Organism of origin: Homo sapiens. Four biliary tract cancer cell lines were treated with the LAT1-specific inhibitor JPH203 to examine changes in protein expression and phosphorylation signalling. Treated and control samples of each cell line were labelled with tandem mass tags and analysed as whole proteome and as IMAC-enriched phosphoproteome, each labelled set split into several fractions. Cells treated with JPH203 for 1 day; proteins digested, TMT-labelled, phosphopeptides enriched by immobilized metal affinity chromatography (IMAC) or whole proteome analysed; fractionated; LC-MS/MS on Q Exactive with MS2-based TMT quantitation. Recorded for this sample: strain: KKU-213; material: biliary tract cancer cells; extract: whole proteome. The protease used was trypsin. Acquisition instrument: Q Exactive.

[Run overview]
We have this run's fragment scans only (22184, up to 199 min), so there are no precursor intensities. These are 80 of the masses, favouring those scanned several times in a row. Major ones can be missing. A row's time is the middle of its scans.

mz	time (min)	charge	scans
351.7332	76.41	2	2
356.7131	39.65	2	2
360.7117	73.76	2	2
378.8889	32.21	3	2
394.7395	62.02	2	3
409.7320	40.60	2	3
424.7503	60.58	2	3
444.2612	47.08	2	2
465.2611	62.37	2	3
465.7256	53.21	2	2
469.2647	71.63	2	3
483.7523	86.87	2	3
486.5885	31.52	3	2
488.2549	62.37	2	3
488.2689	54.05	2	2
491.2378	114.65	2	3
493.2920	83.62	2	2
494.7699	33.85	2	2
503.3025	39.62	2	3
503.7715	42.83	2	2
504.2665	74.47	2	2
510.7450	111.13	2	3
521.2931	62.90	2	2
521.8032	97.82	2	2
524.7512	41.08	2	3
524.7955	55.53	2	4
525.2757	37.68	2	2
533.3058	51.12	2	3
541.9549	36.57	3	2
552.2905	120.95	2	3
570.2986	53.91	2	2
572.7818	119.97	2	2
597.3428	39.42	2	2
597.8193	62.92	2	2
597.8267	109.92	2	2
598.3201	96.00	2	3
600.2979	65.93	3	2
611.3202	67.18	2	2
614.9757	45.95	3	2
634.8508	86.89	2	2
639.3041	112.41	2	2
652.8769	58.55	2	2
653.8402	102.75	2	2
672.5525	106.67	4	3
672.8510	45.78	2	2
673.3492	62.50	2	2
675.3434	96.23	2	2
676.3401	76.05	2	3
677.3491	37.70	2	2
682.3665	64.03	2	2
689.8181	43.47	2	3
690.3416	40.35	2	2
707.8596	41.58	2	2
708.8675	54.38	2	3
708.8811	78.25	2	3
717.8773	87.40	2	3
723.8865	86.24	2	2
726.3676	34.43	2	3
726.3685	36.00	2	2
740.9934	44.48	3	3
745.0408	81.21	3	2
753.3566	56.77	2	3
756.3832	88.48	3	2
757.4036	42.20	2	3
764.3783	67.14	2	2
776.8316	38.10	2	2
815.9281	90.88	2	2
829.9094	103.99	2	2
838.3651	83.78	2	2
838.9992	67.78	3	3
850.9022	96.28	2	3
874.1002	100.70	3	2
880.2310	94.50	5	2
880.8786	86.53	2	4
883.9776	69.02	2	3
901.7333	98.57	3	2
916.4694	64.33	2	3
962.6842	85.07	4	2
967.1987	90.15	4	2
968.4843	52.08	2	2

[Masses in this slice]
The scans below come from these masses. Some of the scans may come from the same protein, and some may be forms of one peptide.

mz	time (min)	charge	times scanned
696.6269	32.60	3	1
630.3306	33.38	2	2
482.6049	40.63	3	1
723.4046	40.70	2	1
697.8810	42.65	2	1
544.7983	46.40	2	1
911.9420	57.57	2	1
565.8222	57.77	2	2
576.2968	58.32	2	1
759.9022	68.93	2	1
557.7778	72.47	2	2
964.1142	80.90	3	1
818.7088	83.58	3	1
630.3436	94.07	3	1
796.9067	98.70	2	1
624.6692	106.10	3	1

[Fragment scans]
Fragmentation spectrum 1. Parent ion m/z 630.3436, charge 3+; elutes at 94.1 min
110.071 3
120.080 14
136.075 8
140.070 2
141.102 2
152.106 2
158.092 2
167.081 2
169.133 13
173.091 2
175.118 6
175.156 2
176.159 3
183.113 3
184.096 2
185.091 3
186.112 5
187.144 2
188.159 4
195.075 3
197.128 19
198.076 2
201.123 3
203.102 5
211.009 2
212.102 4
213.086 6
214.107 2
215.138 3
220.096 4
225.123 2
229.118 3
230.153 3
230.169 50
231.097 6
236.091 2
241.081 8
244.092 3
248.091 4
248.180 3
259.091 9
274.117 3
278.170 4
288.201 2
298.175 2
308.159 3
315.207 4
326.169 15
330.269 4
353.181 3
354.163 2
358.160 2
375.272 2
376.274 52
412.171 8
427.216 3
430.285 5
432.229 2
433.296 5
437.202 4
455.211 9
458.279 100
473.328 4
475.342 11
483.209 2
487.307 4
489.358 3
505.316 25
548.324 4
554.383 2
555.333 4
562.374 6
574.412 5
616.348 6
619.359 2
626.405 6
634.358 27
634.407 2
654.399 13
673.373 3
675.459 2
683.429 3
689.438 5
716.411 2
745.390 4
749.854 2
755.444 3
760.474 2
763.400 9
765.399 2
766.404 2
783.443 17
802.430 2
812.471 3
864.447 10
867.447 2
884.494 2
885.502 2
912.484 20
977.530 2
Identified fragments: {"y1": 376.274, "y2": 505.316, "y3": 634.358, "y4": 763.400, "y5": 864.447, "y6": 977.530, "b1": 458.279, "b2": 555.333, "b2 2+": 278.170, "b3": 654.399, "b4": 783.443, "b5": 912.484, "y2-H2O": 487.307, "y3-H2O": 616.348, "y4-H2O": 745.390, "a1": 430.285, "a3": 626.405, "a4": 755.444, "a5": 884.494, "internal PV-CO": 169.133, "internal LT-CO": 187.144, "internal PV": 197.128, "internal VE-CO": 201.123, "internal TE-CO": 203.102, "internal TE-H2O": 213.086, "internal LT": 215.138, "internal VE": 229.118, "internal TE": 231.097, "internal EE-H2O": 241.081, "internal EE": 259.091, "internal PVE-H2O": 308.159, "internal PVE": 326.169, "internal VEE": 358.160, "internal PVEE": 455.211, "whole tag": 230.169}
Putative IDs: {"[+229.1629]-K[+100.0160]PVEELTEEEK[+229.1629]": 0.90}
Source protein: Small ribosomal subunit protein uS7m (MRPS7, Q9Y2R9)

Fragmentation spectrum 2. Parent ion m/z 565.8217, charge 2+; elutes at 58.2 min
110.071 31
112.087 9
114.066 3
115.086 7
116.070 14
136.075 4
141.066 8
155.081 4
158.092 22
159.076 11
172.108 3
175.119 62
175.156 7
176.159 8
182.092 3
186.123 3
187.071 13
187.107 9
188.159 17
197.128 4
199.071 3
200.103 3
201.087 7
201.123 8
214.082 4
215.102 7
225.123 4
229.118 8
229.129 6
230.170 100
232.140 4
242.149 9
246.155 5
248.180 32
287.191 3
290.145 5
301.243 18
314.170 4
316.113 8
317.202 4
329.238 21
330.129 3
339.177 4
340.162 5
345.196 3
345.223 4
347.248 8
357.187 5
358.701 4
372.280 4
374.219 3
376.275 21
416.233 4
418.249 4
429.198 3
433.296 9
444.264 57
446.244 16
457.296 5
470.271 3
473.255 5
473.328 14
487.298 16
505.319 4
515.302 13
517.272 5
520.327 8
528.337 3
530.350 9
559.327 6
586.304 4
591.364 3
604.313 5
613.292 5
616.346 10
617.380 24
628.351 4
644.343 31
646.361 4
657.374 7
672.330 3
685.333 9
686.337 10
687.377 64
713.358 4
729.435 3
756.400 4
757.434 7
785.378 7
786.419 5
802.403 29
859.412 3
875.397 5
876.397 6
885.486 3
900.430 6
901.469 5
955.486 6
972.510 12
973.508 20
Identified fragments: {"y1": 175.119, "y2": 246.155, "y4": 487.298, "y5": 616.346, "y6": 687.377, "y7": 802.403, "b1": 329.238, "b2": 444.264, "b3": 515.302, "b4": 644.343, "b5": 757.434, "b6": 885.486, "y1-NH3": 158.092, "y2-NH3": 229.129, "y3-NH3": 357.187, "y4-NH3": 470.271, "y7-NH3": 785.378, "a1": 301.243, "a5": 729.435, "internal AEL": 314.170, "internal N[+0.9840]AE": 316.113, "internal N[+0.9840]AEL": 429.198, "R-NH3 immonium": 112.087, "whole tag": 230.170}
Putative IDs: {"[+229.1629]-VN[+0.9840]AELQAR": 0.99}
Source protein: Apoptosis-inducing factor 1, mitochondrial (AIFM1, O95831)

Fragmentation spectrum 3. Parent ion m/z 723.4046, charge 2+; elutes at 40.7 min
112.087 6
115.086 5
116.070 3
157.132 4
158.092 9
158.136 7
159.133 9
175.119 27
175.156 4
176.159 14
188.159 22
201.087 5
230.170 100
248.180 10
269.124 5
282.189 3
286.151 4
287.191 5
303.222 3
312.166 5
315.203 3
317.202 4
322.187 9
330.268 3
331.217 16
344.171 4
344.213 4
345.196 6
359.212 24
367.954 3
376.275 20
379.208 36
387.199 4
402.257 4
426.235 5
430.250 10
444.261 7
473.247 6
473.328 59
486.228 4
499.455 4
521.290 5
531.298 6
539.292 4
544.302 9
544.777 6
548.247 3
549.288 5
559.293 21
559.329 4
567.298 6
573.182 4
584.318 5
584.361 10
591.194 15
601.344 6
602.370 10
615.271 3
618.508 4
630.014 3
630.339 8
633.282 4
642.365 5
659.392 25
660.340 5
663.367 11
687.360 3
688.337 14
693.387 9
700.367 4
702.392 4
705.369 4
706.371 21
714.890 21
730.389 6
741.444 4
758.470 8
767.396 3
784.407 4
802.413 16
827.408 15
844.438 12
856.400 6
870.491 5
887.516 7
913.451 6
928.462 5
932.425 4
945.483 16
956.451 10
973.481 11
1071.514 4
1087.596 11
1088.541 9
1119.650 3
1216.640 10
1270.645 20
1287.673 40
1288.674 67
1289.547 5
Identified fragments: {"y1": 376.275, "y2": 473.328, "y3": 602.370, "y4": 758.470, "y5": 887.516, "y5 2+": 444.261, "y7": 1087.596, "y7 2+": 544.302, "b1": 359.212, "b2": 430.250, "b3": 559.293, "b4": 688.337, "b5": 844.438, "b6": 973.481, "y3-H2O": 584.361, "y4-NH3": 741.444, "y5-NH3": 870.491, "b5-NH3": 827.408, "b6-NH3": 956.451, "a1": 331.217, "a2": 402.257, "a3": 531.298, "a4": 660.340, "a6": 945.483, "precursor-NH3 2+": 714.890, "internal AEER": 486.228, "R-NH3 immonium": 112.087, "whole tag": 230.170}
Putative IDs: {"[+229.1629]-EAEEREPK[+229.1629]": 0.99}
Source protein: Golgi apparatus protein 1 (GLG1, Q92896)

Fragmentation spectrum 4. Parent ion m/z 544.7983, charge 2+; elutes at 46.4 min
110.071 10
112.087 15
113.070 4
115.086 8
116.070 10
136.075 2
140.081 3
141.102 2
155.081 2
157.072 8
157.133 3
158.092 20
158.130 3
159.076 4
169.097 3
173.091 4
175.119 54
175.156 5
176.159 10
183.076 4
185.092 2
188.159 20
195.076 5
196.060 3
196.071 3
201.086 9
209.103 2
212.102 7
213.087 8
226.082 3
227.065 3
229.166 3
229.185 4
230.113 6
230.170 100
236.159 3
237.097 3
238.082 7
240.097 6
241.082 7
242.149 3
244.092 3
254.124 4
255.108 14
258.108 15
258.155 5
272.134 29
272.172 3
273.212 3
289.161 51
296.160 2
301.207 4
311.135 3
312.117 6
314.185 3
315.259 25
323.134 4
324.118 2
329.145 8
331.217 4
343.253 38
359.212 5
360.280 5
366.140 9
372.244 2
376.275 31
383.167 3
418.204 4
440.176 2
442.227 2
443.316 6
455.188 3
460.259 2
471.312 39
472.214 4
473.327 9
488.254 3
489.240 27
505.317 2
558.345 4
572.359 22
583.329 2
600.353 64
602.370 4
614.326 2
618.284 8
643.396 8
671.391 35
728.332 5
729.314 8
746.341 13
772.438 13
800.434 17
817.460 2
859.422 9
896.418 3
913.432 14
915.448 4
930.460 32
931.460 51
Identified fragments: {"y1": 175.119, "y2": 289.161, "y3": 418.204, "y4": 489.240, "y5": 618.284, "y6": 746.341, "b1": 343.253, "b2": 471.312, "b3": 600.353, "b4": 671.391, "b5": 800.434, "y1-NH3": 158.092, "y2-NH3": 272.134, "y4-NH3": 472.214, "y6-H2O": 728.332, "y6-NH3": 729.314, "b3-NH3": 583.329, "a1": 315.259, "a2": 443.316, "a3": 572.359, "a4": 643.396, "a5": 772.438, "internal EA-CO": 173.091, "internal EA-H2O": 183.076, "internal EA": 201.086, "internal EN-H2O": 226.082, "internal QE-CO": 230.113, "internal QE-H2O": 240.097, "internal EN": 244.092, "internal QE": 258.108, "internal QEA-H2O": 311.135, "internal QEA": 329.145, "R-NH3 immonium": 112.087, "whole tag": 230.170}
Putative IDs: {"[+229.1629]-LQEAENR": 0.99}
Source protein: TATA element modulatory factor (TMF1, P82094)

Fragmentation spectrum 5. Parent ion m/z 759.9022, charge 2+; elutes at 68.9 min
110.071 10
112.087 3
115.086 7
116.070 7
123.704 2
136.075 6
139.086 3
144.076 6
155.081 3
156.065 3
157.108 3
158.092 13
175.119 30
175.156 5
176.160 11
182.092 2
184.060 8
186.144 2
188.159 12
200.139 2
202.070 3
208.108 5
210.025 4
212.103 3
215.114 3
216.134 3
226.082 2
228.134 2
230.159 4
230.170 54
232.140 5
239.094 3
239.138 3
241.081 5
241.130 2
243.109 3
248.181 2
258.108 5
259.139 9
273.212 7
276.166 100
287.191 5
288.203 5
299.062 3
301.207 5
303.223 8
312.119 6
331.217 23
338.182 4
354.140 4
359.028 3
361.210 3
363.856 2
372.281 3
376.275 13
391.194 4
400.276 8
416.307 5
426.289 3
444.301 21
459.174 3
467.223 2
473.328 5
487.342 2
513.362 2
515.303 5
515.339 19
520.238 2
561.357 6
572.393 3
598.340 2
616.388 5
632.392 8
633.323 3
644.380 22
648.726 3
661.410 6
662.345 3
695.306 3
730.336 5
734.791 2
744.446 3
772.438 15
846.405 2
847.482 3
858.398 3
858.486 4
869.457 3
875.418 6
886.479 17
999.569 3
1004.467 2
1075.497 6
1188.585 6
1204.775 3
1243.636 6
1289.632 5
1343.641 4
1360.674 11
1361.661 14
Identified fragments: {"y1": 175.119, "y2": 276.166, "y3": 391.194, "y4": 520.238, "y5": 633.323, "y7": 875.418, "y8": 1004.467, "y9": 1075.497, "y10": 1188.585, "b1": 331.217, "b2": 444.301, "b3": 515.339, "b4": 644.380, "b5": 772.438, "b6": 886.479, "b7": 999.569, "b9": 1243.636, "y1-H2O": 157.108, "y1-NH3": 158.092, "y2-NH3": 259.139, "y6-NH3": 730.336, "y7-NH3": 858.398, "b2-H2O": 426.289, "b6-NH3": 869.457, "a1": 303.223, "a2": 416.307, "a3": 487.342, "a4": 616.388, "a5": 744.446, "a6": 858.486, "internal NL-CO": 200.139, "internal QN-CO": 215.114, "internal NL": 228.134, "internal QN": 243.109, "internal EQ": 258.108, "R-NH3 immonium": 112.087, "whole tag": 230.170}
Putative IDs: {"[+229.1629]-TLAEQNLEDTR": 0.99}
Source protein: Golgin subfamily A member 1 (GOLGA1, Q92805)

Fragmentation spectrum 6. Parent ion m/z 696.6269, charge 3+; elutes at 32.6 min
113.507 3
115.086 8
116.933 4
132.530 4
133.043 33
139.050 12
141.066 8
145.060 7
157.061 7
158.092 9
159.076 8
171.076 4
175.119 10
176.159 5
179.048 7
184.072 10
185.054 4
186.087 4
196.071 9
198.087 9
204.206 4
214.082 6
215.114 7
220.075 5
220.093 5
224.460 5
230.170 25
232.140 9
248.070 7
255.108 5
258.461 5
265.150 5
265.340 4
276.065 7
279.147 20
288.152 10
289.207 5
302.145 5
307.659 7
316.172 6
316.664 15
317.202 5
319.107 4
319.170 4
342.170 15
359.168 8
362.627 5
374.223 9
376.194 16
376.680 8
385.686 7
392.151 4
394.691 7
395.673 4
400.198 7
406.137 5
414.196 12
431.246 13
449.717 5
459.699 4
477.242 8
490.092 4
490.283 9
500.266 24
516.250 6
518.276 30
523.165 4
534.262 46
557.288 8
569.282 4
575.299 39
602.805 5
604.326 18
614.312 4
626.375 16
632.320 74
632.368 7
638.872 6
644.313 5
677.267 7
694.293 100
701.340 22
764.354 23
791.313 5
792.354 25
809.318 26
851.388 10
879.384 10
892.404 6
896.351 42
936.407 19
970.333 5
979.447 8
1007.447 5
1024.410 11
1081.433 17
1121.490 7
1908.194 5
Identified fragments: {"y1": 175.119, "y2": 232.140, "y3": 319.170, "y4": 376.194, "y5": 477.242, "y6": 534.262, "y7": 694.293, "y8": 809.318, "y9": 896.351, "y11": 1024.410, "y12": 1081.433, "b1": 317.202, "b2": 374.223, "b3": 431.246, "b4": 518.276, "b5": 575.299, "b6": 632.320, "b7": 792.354, "b8": 879.384, "b9": 936.407, "b10": 1007.447, "b12": 1121.490, "y1-NH3": 158.092, "y2-NH3": 215.114, "y3-NH3": 302.145, "y4-NH3": 359.168, "y6-H2O": 516.250, "y7-NH3": 677.267, "y8-H2O": 791.313, "b4-H2O": 500.266, "b5-H2O": 557.288, "b6-H2O": 614.312, "a1": 289.207, "a4": 490.283, "a6": 604.326, "a7": 764.354, "a8": 851.388, "a10": 979.447, "internal AS-H2O": 141.066, "internal GS": 145.060, "internal AS": 159.076, "internal GAG": 186.087, "internal C[+57.0215]S-CO": 220.075, "internal C[+57.0215]S": 248.070, "internal N[+0.9840]C[+57.0215]": 276.065, "internal C[+57.0215]GT": 319.107, "C(cam) immonium": 133.043, "whole tag": 230.170}
Putative IDs: {"[+229.1629]-SGGSGGC[+57.0215]SGAGGASN[+0.9840]C[+57.0215]GTGSGR": 0.99}
Source protein: Signal peptidase complex subunit 2 (SPCS2, Q15005)

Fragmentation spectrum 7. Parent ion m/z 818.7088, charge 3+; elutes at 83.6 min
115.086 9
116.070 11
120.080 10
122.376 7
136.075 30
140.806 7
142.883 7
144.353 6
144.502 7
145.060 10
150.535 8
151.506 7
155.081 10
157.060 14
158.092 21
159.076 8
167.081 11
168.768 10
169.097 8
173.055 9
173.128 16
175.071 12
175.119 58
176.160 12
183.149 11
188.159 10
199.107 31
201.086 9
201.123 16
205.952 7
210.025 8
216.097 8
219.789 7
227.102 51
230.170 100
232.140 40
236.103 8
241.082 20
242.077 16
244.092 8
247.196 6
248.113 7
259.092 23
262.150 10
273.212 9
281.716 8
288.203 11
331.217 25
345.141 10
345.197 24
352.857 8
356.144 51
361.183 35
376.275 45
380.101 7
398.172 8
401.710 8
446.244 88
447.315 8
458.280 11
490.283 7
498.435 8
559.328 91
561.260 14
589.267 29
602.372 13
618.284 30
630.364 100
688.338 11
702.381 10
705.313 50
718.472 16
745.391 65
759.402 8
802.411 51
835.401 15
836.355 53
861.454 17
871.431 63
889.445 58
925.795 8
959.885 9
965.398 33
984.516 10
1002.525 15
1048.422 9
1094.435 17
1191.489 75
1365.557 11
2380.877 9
Identified fragments: {"y1": 175.119, "y2": 232.140, "y3": 361.183, "y5": 561.260, "y6": 618.284, "y7": 705.313, "y8": 836.355, "y9": 965.398, "y10": 1094.435, "y11": 1191.489, "y13": 1365.557, "b1": 331.217, "b2": 446.244, "b3": 559.328, "b4": 630.364, "b5": 745.391, "b6": 802.411, "b7": 889.445, "b8": 1002.525, "y1-NH3": 158.092, "b7-H2O": 871.431, "b8-H2O": 984.516, "a4": 602.372, "a7": 861.454, "internal GS": 145.060, "internal SS-H2O": 157.060, "internal N[+0.9840]G": 173.055, "internal SL-CO": 173.128, "internal SS": 175.071, "internal PE-CO": 199.107, "internal AE": 201.086, "internal SL": 201.123, "internal SGA": 216.097, "internal PE": 227.102, "internal EE-H2O": 241.082, "internal AN[+0.9840]G": 244.092, "internal EE": 259.092, "internal SGAE": 345.141, "internal PEE": 356.144, "whole tag": 230.170}
Putative IDs: {"[+229.1629]-TDLAN[+0.9840]GSLSSSPEEMSGAEEGR": 0.99}
Source protein: DDB1- and CUL4-associated factor 8 (DCAF8, Q5TAQ9)

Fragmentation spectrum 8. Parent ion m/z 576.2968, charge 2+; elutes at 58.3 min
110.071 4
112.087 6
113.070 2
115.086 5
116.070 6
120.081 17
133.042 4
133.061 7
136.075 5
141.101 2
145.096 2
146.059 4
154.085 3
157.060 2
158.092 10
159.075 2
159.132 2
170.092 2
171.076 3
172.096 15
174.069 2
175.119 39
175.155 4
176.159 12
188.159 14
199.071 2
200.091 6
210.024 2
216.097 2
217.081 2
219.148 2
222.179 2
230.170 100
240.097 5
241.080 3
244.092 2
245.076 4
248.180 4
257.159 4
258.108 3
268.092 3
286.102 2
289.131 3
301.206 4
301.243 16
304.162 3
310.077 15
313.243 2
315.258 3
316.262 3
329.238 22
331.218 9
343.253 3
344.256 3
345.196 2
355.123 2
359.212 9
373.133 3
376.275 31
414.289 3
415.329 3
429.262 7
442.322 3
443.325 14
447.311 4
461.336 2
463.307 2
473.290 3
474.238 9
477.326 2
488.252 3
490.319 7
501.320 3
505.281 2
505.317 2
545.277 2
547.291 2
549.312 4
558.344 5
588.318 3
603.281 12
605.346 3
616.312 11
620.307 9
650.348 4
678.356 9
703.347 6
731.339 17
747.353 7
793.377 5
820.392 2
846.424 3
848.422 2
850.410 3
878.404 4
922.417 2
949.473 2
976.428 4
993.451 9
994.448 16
Identified fragments: {"y1": 175.119, "y4": 549.312, "y5": 678.356, "y6": 793.377, "b1": 359.212, "b2": 474.238, "b3": 603.281, "b4": 731.339, "b5": 878.404, "y1-NH3": 158.092, "y2-NH3": 257.159, "a1": 331.218, "a4": 703.347, "a5": 850.410, "internal DEQ-H2O": 355.123, "internal DEQ": 373.133, "R-NH3 immonium": 112.087, "F immonium": 120.081, "whole tag": 230.170}
Putative IDs: {"[+229.1629]-EDEQFVR": 0.99}
Source protein: Cadherin-3 (CDH3, P22223)

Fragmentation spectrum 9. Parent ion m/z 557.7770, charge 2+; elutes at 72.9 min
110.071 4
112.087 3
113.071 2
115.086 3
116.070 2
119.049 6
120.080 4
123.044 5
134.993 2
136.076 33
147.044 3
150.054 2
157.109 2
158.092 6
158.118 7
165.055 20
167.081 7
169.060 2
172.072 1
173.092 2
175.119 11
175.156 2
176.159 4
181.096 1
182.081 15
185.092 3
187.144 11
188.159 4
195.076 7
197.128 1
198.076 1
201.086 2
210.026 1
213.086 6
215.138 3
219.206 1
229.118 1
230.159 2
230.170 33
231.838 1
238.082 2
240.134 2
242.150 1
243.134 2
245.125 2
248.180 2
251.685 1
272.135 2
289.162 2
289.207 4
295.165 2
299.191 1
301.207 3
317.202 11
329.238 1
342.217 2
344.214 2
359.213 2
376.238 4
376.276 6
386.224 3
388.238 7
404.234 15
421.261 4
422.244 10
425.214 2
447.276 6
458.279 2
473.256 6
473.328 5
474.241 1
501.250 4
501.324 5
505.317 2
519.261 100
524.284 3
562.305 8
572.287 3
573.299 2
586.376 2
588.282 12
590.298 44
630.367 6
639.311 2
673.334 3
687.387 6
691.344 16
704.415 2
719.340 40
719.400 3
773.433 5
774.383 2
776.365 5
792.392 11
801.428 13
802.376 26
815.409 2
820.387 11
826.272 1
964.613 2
Identified fragments: {"y1": 182.081, "y2": 295.165, "b1": 317.202, "b2": 404.234, "b3": 519.261, "b4": 590.298, "b5": 719.340, "b6": 820.387, "b2-H2O": 386.224, "b3-H2O": 501.250, "b4-H2O": 572.287, "b6-H2O": 802.376, "a1": 289.207, "a2": 376.238, "a4": 562.305, "a5": 691.344, "a6": 792.392, "internal AE-CO": 173.092, "internal TL-CO": 187.144, "internal TL-H2O": 197.128, "internal AE": 201.086, "internal TL": 215.138, "Y immonium": 136.076, "whole tag": 230.170}
Putative IDs: {"[+229.1629]-SSN[+0.9840]AETLY": 0.99}
Source protein: Proteasome activator complex subunit 3 (PSME3, P61289)

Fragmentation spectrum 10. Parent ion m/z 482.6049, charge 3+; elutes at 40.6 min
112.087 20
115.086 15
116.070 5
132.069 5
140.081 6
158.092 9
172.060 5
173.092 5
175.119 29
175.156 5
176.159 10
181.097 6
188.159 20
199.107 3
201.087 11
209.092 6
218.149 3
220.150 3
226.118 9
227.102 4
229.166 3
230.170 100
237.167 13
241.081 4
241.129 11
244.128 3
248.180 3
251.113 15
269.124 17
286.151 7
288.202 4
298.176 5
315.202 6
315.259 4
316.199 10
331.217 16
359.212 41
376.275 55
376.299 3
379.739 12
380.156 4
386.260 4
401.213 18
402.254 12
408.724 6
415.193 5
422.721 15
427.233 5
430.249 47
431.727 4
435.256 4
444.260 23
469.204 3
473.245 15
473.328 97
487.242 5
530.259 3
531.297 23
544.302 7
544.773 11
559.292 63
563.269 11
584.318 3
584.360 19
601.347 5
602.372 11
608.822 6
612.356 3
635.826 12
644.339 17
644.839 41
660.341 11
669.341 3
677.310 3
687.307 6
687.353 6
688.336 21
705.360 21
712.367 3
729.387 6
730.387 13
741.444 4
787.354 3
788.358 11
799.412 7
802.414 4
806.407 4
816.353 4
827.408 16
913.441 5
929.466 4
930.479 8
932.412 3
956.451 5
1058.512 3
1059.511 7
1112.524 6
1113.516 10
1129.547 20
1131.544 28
Same neutral mass as scan 3, at another charge and at about the same time. Shared peaks include that scan's b2, b3, b4, y1, y2, y3, y5 2+ and y7 2+.
Identified fragments: {"y1": 376.275, "y2": 473.328, "y2 2+": 237.167, "y3": 602.372, "y4 2+": 379.739, "y5 2+": 444.260, "y7 2+": 544.302, "b1": 359.212, "b2": 430.249, "b3": 559.292, "b4": 688.336, "b5 2+": 422.721, "b6 2+": 487.242, "y3-H2O": 584.360, "y4-NH3": 741.444, "y5-H2O 2+": 435.256, "b5-NH3": 827.408, "b6-NH3": 956.451, "a1": 331.217, "a2": 402.254, "a3": 531.297, "a4": 660.341, "internal AE-CO": 173.092, "internal EP-CO": 199.107, "internal AE": 201.087, "internal EP-H2O": 209.092, "internal EP": 227.102, "internal ER": 286.151, "internal EER": 415.193, "R-NH3 immonium": 112.087, "whole tag": 230.170}
Putative IDs: {"[+229.1629]-EAEEREPK[+229.1629]": 0.99}
Source protein: Golgi apparatus protein 1 (GLG1, Q92896)

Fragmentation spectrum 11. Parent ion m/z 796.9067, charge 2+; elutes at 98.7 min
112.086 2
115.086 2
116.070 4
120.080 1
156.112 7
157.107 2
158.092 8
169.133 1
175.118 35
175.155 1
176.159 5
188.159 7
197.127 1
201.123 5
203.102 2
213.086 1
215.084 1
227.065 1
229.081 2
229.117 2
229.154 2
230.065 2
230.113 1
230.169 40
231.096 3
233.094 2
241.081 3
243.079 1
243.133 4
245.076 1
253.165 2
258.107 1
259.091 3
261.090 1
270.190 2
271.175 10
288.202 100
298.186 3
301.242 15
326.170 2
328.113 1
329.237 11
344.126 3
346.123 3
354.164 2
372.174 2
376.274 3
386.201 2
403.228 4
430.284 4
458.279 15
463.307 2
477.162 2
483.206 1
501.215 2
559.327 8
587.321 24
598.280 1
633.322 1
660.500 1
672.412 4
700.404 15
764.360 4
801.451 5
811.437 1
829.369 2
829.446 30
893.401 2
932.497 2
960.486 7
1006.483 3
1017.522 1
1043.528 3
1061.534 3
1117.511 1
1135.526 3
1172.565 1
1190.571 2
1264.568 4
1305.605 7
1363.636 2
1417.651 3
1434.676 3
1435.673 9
Identified fragments: {"y1": 175.118, "y2": 288.202, "y3": 403.228, "y5": 633.322, "y6": 764.360, "y7": 893.401, "y8": 1006.483, "y9": 1135.526, "y10": 1264.568, "b1": 329.237, "b2": 458.279, "b3": 587.321, "b4": 700.404, "b5": 829.446, "b6": 960.486, "b7": 1061.534, "b8": 1190.571, "b9": 1305.605, "y1-H2O": 157.107, "y1-NH3": 158.092, "y2-H2O": 270.190, "y2-NH3": 271.175, "y3-NH3": 386.201, "y9-H2O": 1117.511, "b5-H2O": 811.437, "b7-H2O": 1043.528, "b8-H2O": 1172.565, "a1": 301.242, "a2": 430.284, "a3": 559.327, "a4": 672.412, "a5": 801.451, "a6": 932.497, "internal DI-CO": 201.123, "internal TE-CO": 203.102, "internal TE-H2O": 213.086, "internal MT-H2O": 215.084, "internal ED-H2O": 227.065, "internal DI": 229.117, "internal TE": 231.096, "internal MT": 233.094, "internal EE-H2O": 241.081, "internal EM-H2O": 243.079, "internal EL": 243.133, "internal ED": 245.076, "internal EE": 259.091, "internal EM": 261.090, "internal TED-H2O": 328.113, "internal TED": 346.123, "internal EEL-H2O": 354.164, "internal EEL": 372.174, "internal MTED": 477.162, "internal EELE": 501.215, "R-NH3 immonium": 112.086, "whole tag": 230.169}
Putative IDs: {"[+229.1629]-VEELEMTEDIR": 0.99}
Source protein: Golgi apparatus protein 1 (GLG1, Q92896)

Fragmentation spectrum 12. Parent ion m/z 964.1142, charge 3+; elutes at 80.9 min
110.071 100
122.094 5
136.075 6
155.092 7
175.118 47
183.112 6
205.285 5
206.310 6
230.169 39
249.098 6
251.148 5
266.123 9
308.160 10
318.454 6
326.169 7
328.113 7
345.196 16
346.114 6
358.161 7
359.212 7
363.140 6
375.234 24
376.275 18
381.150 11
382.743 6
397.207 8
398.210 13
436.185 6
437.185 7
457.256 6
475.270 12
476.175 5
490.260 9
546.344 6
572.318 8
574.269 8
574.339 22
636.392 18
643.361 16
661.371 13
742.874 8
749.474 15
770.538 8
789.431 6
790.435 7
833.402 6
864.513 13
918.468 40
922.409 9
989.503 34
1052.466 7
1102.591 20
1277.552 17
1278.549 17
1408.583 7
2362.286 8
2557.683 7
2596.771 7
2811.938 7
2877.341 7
Identified fragments: {"y1": 175.118, "y3": 375.234, "y4": 490.260, "y8": 922.409, "y11": 1277.552, "y12": 1408.583, "b3": 475.270, "b4": 574.339, "b5": 661.371, "b6": 789.431, "b7": 918.468, "b8": 989.503, "b9": 1102.591, "y23-H2O 2+": 1278.549, "b3-H2O": 457.256, "b5-H2O": 643.361, "a4": 546.344, "internal LH": 251.148, "internal HQ": 266.123, "internal HQD": 381.150, "H immonium": 110.071, "whole tag": 230.169}
Putative IDs: {"[+229.1629]-SGTVSQEALHQDMPEESSEEDSLR": 0.99}
Source protein: Activating molecule in BECN1-regulated autophagy protein 1 (AMBRA1, Q9C0C7)

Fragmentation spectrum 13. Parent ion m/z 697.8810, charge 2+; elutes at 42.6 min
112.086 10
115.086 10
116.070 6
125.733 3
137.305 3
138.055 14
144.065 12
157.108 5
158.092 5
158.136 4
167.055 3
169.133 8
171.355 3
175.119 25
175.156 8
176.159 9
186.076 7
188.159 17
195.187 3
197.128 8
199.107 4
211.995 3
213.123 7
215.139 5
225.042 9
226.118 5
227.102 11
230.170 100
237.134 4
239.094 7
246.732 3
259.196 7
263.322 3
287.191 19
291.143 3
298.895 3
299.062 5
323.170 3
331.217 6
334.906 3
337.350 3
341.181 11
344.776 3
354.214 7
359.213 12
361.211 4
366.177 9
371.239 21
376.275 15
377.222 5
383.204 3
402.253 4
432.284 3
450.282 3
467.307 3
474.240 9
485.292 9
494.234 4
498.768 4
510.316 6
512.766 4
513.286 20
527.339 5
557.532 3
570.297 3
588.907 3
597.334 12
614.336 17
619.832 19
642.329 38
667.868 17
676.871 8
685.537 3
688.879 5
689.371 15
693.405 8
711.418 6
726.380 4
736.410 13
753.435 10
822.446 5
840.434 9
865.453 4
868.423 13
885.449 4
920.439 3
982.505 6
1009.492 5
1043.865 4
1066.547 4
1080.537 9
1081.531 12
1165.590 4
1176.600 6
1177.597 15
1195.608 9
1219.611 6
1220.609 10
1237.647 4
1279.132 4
Identified fragments: {"y1": 175.119, "y3": 371.239, "y4": 527.339, "y6": 753.435, "y6 2+": 377.222, "b1": 287.191, "b3": 513.286, "b4": 642.329, "b6": 868.423, "b7 2+": 512.766, "y1-H2O": 157.108, "y1-NH3": 158.092, "y3-NH3": 354.214, "y4-NH3": 510.316, "y6-NH3": 736.410, "y7-NH3": 865.453, "a1": 259.196, "a3": 485.292, "a4": 614.336, "a6": 840.434, "precursor-H2O 2+": 688.879, "precursor-NH3 2+": 689.371, "internal PER": 383.204, "R-NH3 immonium": 112.086, "whole tag": 230.170}
Putative IDs: {"[+229.1629]-GPEEPERPVR": 0.65}
Source protein: Protein TASOR (TASOR, Q9UK61), if the peptide is right

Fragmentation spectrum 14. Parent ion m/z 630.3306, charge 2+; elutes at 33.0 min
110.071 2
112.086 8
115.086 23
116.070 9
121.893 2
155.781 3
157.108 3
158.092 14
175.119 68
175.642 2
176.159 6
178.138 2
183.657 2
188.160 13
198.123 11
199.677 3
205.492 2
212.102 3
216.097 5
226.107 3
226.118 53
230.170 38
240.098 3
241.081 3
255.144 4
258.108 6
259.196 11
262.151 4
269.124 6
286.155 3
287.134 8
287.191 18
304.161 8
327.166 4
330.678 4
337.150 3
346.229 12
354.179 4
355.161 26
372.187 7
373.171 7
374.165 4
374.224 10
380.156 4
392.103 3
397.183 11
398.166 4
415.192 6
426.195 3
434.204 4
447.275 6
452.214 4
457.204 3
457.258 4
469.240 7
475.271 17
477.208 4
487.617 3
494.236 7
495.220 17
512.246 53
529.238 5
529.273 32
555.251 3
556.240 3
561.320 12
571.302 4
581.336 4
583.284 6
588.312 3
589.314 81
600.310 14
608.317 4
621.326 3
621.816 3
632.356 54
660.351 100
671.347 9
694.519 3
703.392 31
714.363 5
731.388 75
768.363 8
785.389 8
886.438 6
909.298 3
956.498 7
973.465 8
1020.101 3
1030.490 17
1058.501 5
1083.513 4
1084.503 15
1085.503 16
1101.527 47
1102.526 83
Identified fragments: {"y1": 175.119, "y2": 304.161, "y4": 529.273, "y5": 600.310, "y6": 671.347, "y7": 785.389, "y8": 886.438, "y9": 973.465, "b1": 287.191, "b2": 374.224, "b3": 475.271, "b4": 589.314, "b5": 660.351, "b6": 731.388, "b8": 956.498, "y1-H2O": 157.108, "y1-NH3": 158.092, "y2-NH3": 287.134, "y3-NH3": 415.192, "y4-NH3": 512.246, "y5-NH3": 583.284, "y7-NH3": 768.363, "b3-H2O": 457.258, "b4-H2O": 571.302, "b6-NH3": 714.363, "a1": 259.196, "a2": 346.229, "a3": 447.275, "a4": 561.320, "a5": 632.356, "a6": 703.392, "precursor-H2O 2+": 621.326, "precursor-NH3 2+": 621.816, "internal PQ-CO": 198.123, "internal TN": 216.097, "internal PQ": 226.118, "internal QE-H2O": 240.098, "internal QE": 258.108, "internal PQE-H2O": 337.150, "internal NAAP": 354.179, "internal PQE": 355.161, "internal STNA": 374.165, "internal APQE": 426.195, "R-NH3 immonium": 112.086, "whole tag": 230.170}
Putative IDs: {"[+229.1629]-GSTNAAPQER": 0.99}
Source protein: Protein TASOR (TASOR, Q9UK61)

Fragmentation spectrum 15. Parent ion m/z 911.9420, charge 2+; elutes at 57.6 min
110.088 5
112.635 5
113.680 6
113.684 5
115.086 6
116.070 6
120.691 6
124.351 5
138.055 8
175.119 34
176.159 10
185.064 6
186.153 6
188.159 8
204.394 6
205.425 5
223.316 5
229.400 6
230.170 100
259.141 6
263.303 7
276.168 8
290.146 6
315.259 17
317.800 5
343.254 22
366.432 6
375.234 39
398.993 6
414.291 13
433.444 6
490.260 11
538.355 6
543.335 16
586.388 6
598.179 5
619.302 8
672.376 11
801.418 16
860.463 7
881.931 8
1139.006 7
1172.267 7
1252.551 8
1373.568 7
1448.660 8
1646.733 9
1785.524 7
Identified fragments: {"y1": 175.119, "y2": 276.168, "y3": 375.234, "y4": 490.260, "y5": 619.302, "b1": 343.254, "b2": 414.291, "b3": 543.335, "b4": 672.376, "b5": 801.418, "b10": 1448.660, "y2-NH3": 259.141, "a1": 315.259, "whole tag": 230.170}
Putative IDs: {"[+229.1629]-LAEEESC[+57.0215]REDVTR": 0.99}
Source protein: Golgi apparatus protein 1 (GLG1, Q92896)

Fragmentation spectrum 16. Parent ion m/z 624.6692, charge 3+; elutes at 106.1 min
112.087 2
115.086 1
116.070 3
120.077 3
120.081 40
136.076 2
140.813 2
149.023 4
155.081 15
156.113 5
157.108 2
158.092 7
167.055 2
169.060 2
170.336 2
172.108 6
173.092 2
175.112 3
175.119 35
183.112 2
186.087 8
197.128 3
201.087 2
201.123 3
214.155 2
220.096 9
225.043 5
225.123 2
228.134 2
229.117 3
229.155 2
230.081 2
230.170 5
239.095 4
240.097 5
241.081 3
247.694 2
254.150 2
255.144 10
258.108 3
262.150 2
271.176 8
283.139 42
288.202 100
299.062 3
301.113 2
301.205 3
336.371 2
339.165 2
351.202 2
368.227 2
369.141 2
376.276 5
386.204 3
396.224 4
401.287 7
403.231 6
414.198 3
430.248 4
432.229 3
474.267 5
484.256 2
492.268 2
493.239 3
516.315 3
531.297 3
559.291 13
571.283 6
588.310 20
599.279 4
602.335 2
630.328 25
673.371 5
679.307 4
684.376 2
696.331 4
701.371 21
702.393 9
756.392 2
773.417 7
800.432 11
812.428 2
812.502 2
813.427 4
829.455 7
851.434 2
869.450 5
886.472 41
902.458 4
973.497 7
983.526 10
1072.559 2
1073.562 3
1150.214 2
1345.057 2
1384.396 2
Identified fragments: {"y1": 175.119, "y2": 288.202, "y3": 401.287, "y4": 516.315, "y6": 773.417, "y7": 902.458, "y8": 973.497, "y9": 1072.559, "b1": 301.205, "b2": 430.248, "b3": 559.291, "b4": 630.328, "b5": 701.371, "b6": 800.432, "y1-H2O": 157.108, "y1-NH3": 158.092, "y2-NH3": 271.176, "y6-NH3": 756.392, "a3": 531.297, "a4": 602.335, "a5": 673.371, "R-NH3 immonium": 112.087, "whole tag": 230.170}
Putative IDs: {"[+229.1629]-AEEAAVVAEQEDLLR": 0.99}
Source protein: Golgin subfamily A member 1 (GOLGA1, Q92805)

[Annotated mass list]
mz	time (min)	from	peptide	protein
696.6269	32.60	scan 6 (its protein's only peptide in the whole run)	[+229.1629]-SGGSGGC[+57.0215]SGAGGASN[+0.9840]C[+57.0215]GTGSGR	SPCS2 (rests on one peptide)
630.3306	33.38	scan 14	[+229.1629]-GSTNAAPQER	TASOR
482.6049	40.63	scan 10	[+229.1629]-EAEEREPK[+229.1629]	GLG1
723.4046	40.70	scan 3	[+229.1629]-EAEEREPK[+229.1629]	GLG1
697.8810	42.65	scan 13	[+229.1629]-GPEEPERPVR (uncertain)	TASOR, if the peptide is right
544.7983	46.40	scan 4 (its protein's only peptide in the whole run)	[+229.1629]-LQEAENR	TMF1 (rests on one peptide)
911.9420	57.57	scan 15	[+229.1629]-LAEEESC[+57.0215]REDVTR	GLG1
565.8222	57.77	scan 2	[+229.1629]-VN[+0.9840]AELQAR	AIFM1
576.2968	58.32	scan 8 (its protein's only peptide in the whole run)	[+229.1629]-EDEQFVR	CDH3 (rests on one peptide)
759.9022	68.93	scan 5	[+229.1629]-TLAEQNLEDTR	GOLGA1
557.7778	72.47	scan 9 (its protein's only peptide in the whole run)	[+229.1629]-SSN[+0.9840]AETLY	PSME3 (rests on one peptide)
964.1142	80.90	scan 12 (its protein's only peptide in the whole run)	[+229.1629]-SGTVSQEALHQDMPEESSEEDSLR	AMBRA1 (rests on one peptide)
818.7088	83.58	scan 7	[+229.1629]-TDLAN[+0.9840]GSLSSSPEEMSGAEEGR	DCAF8
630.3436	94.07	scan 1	[+229.1629]-K[+100.0160]PVEELTEEEK[+229.1629]	MRPS7
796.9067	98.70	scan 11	[+229.1629]-VEELEMTEDIR	GLG1
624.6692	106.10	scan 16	[+229.1629]-AEEAAVVAEQEDLLR	GOLGA1

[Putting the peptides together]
- Scans 3, 10, 11 and 15: 3 peptides of Golgi apparatus protein 1 (GLG1, Q92896). These scans cover residues 112-124, 277-284 and 807-817 of its 1179 residues.
- Scans 5 and 16: 2 peptides of Golgin subfamily A member 1 (GOLGA1, Q92805). These scans cover residues 325-335 and 557-571 of its 767 residues.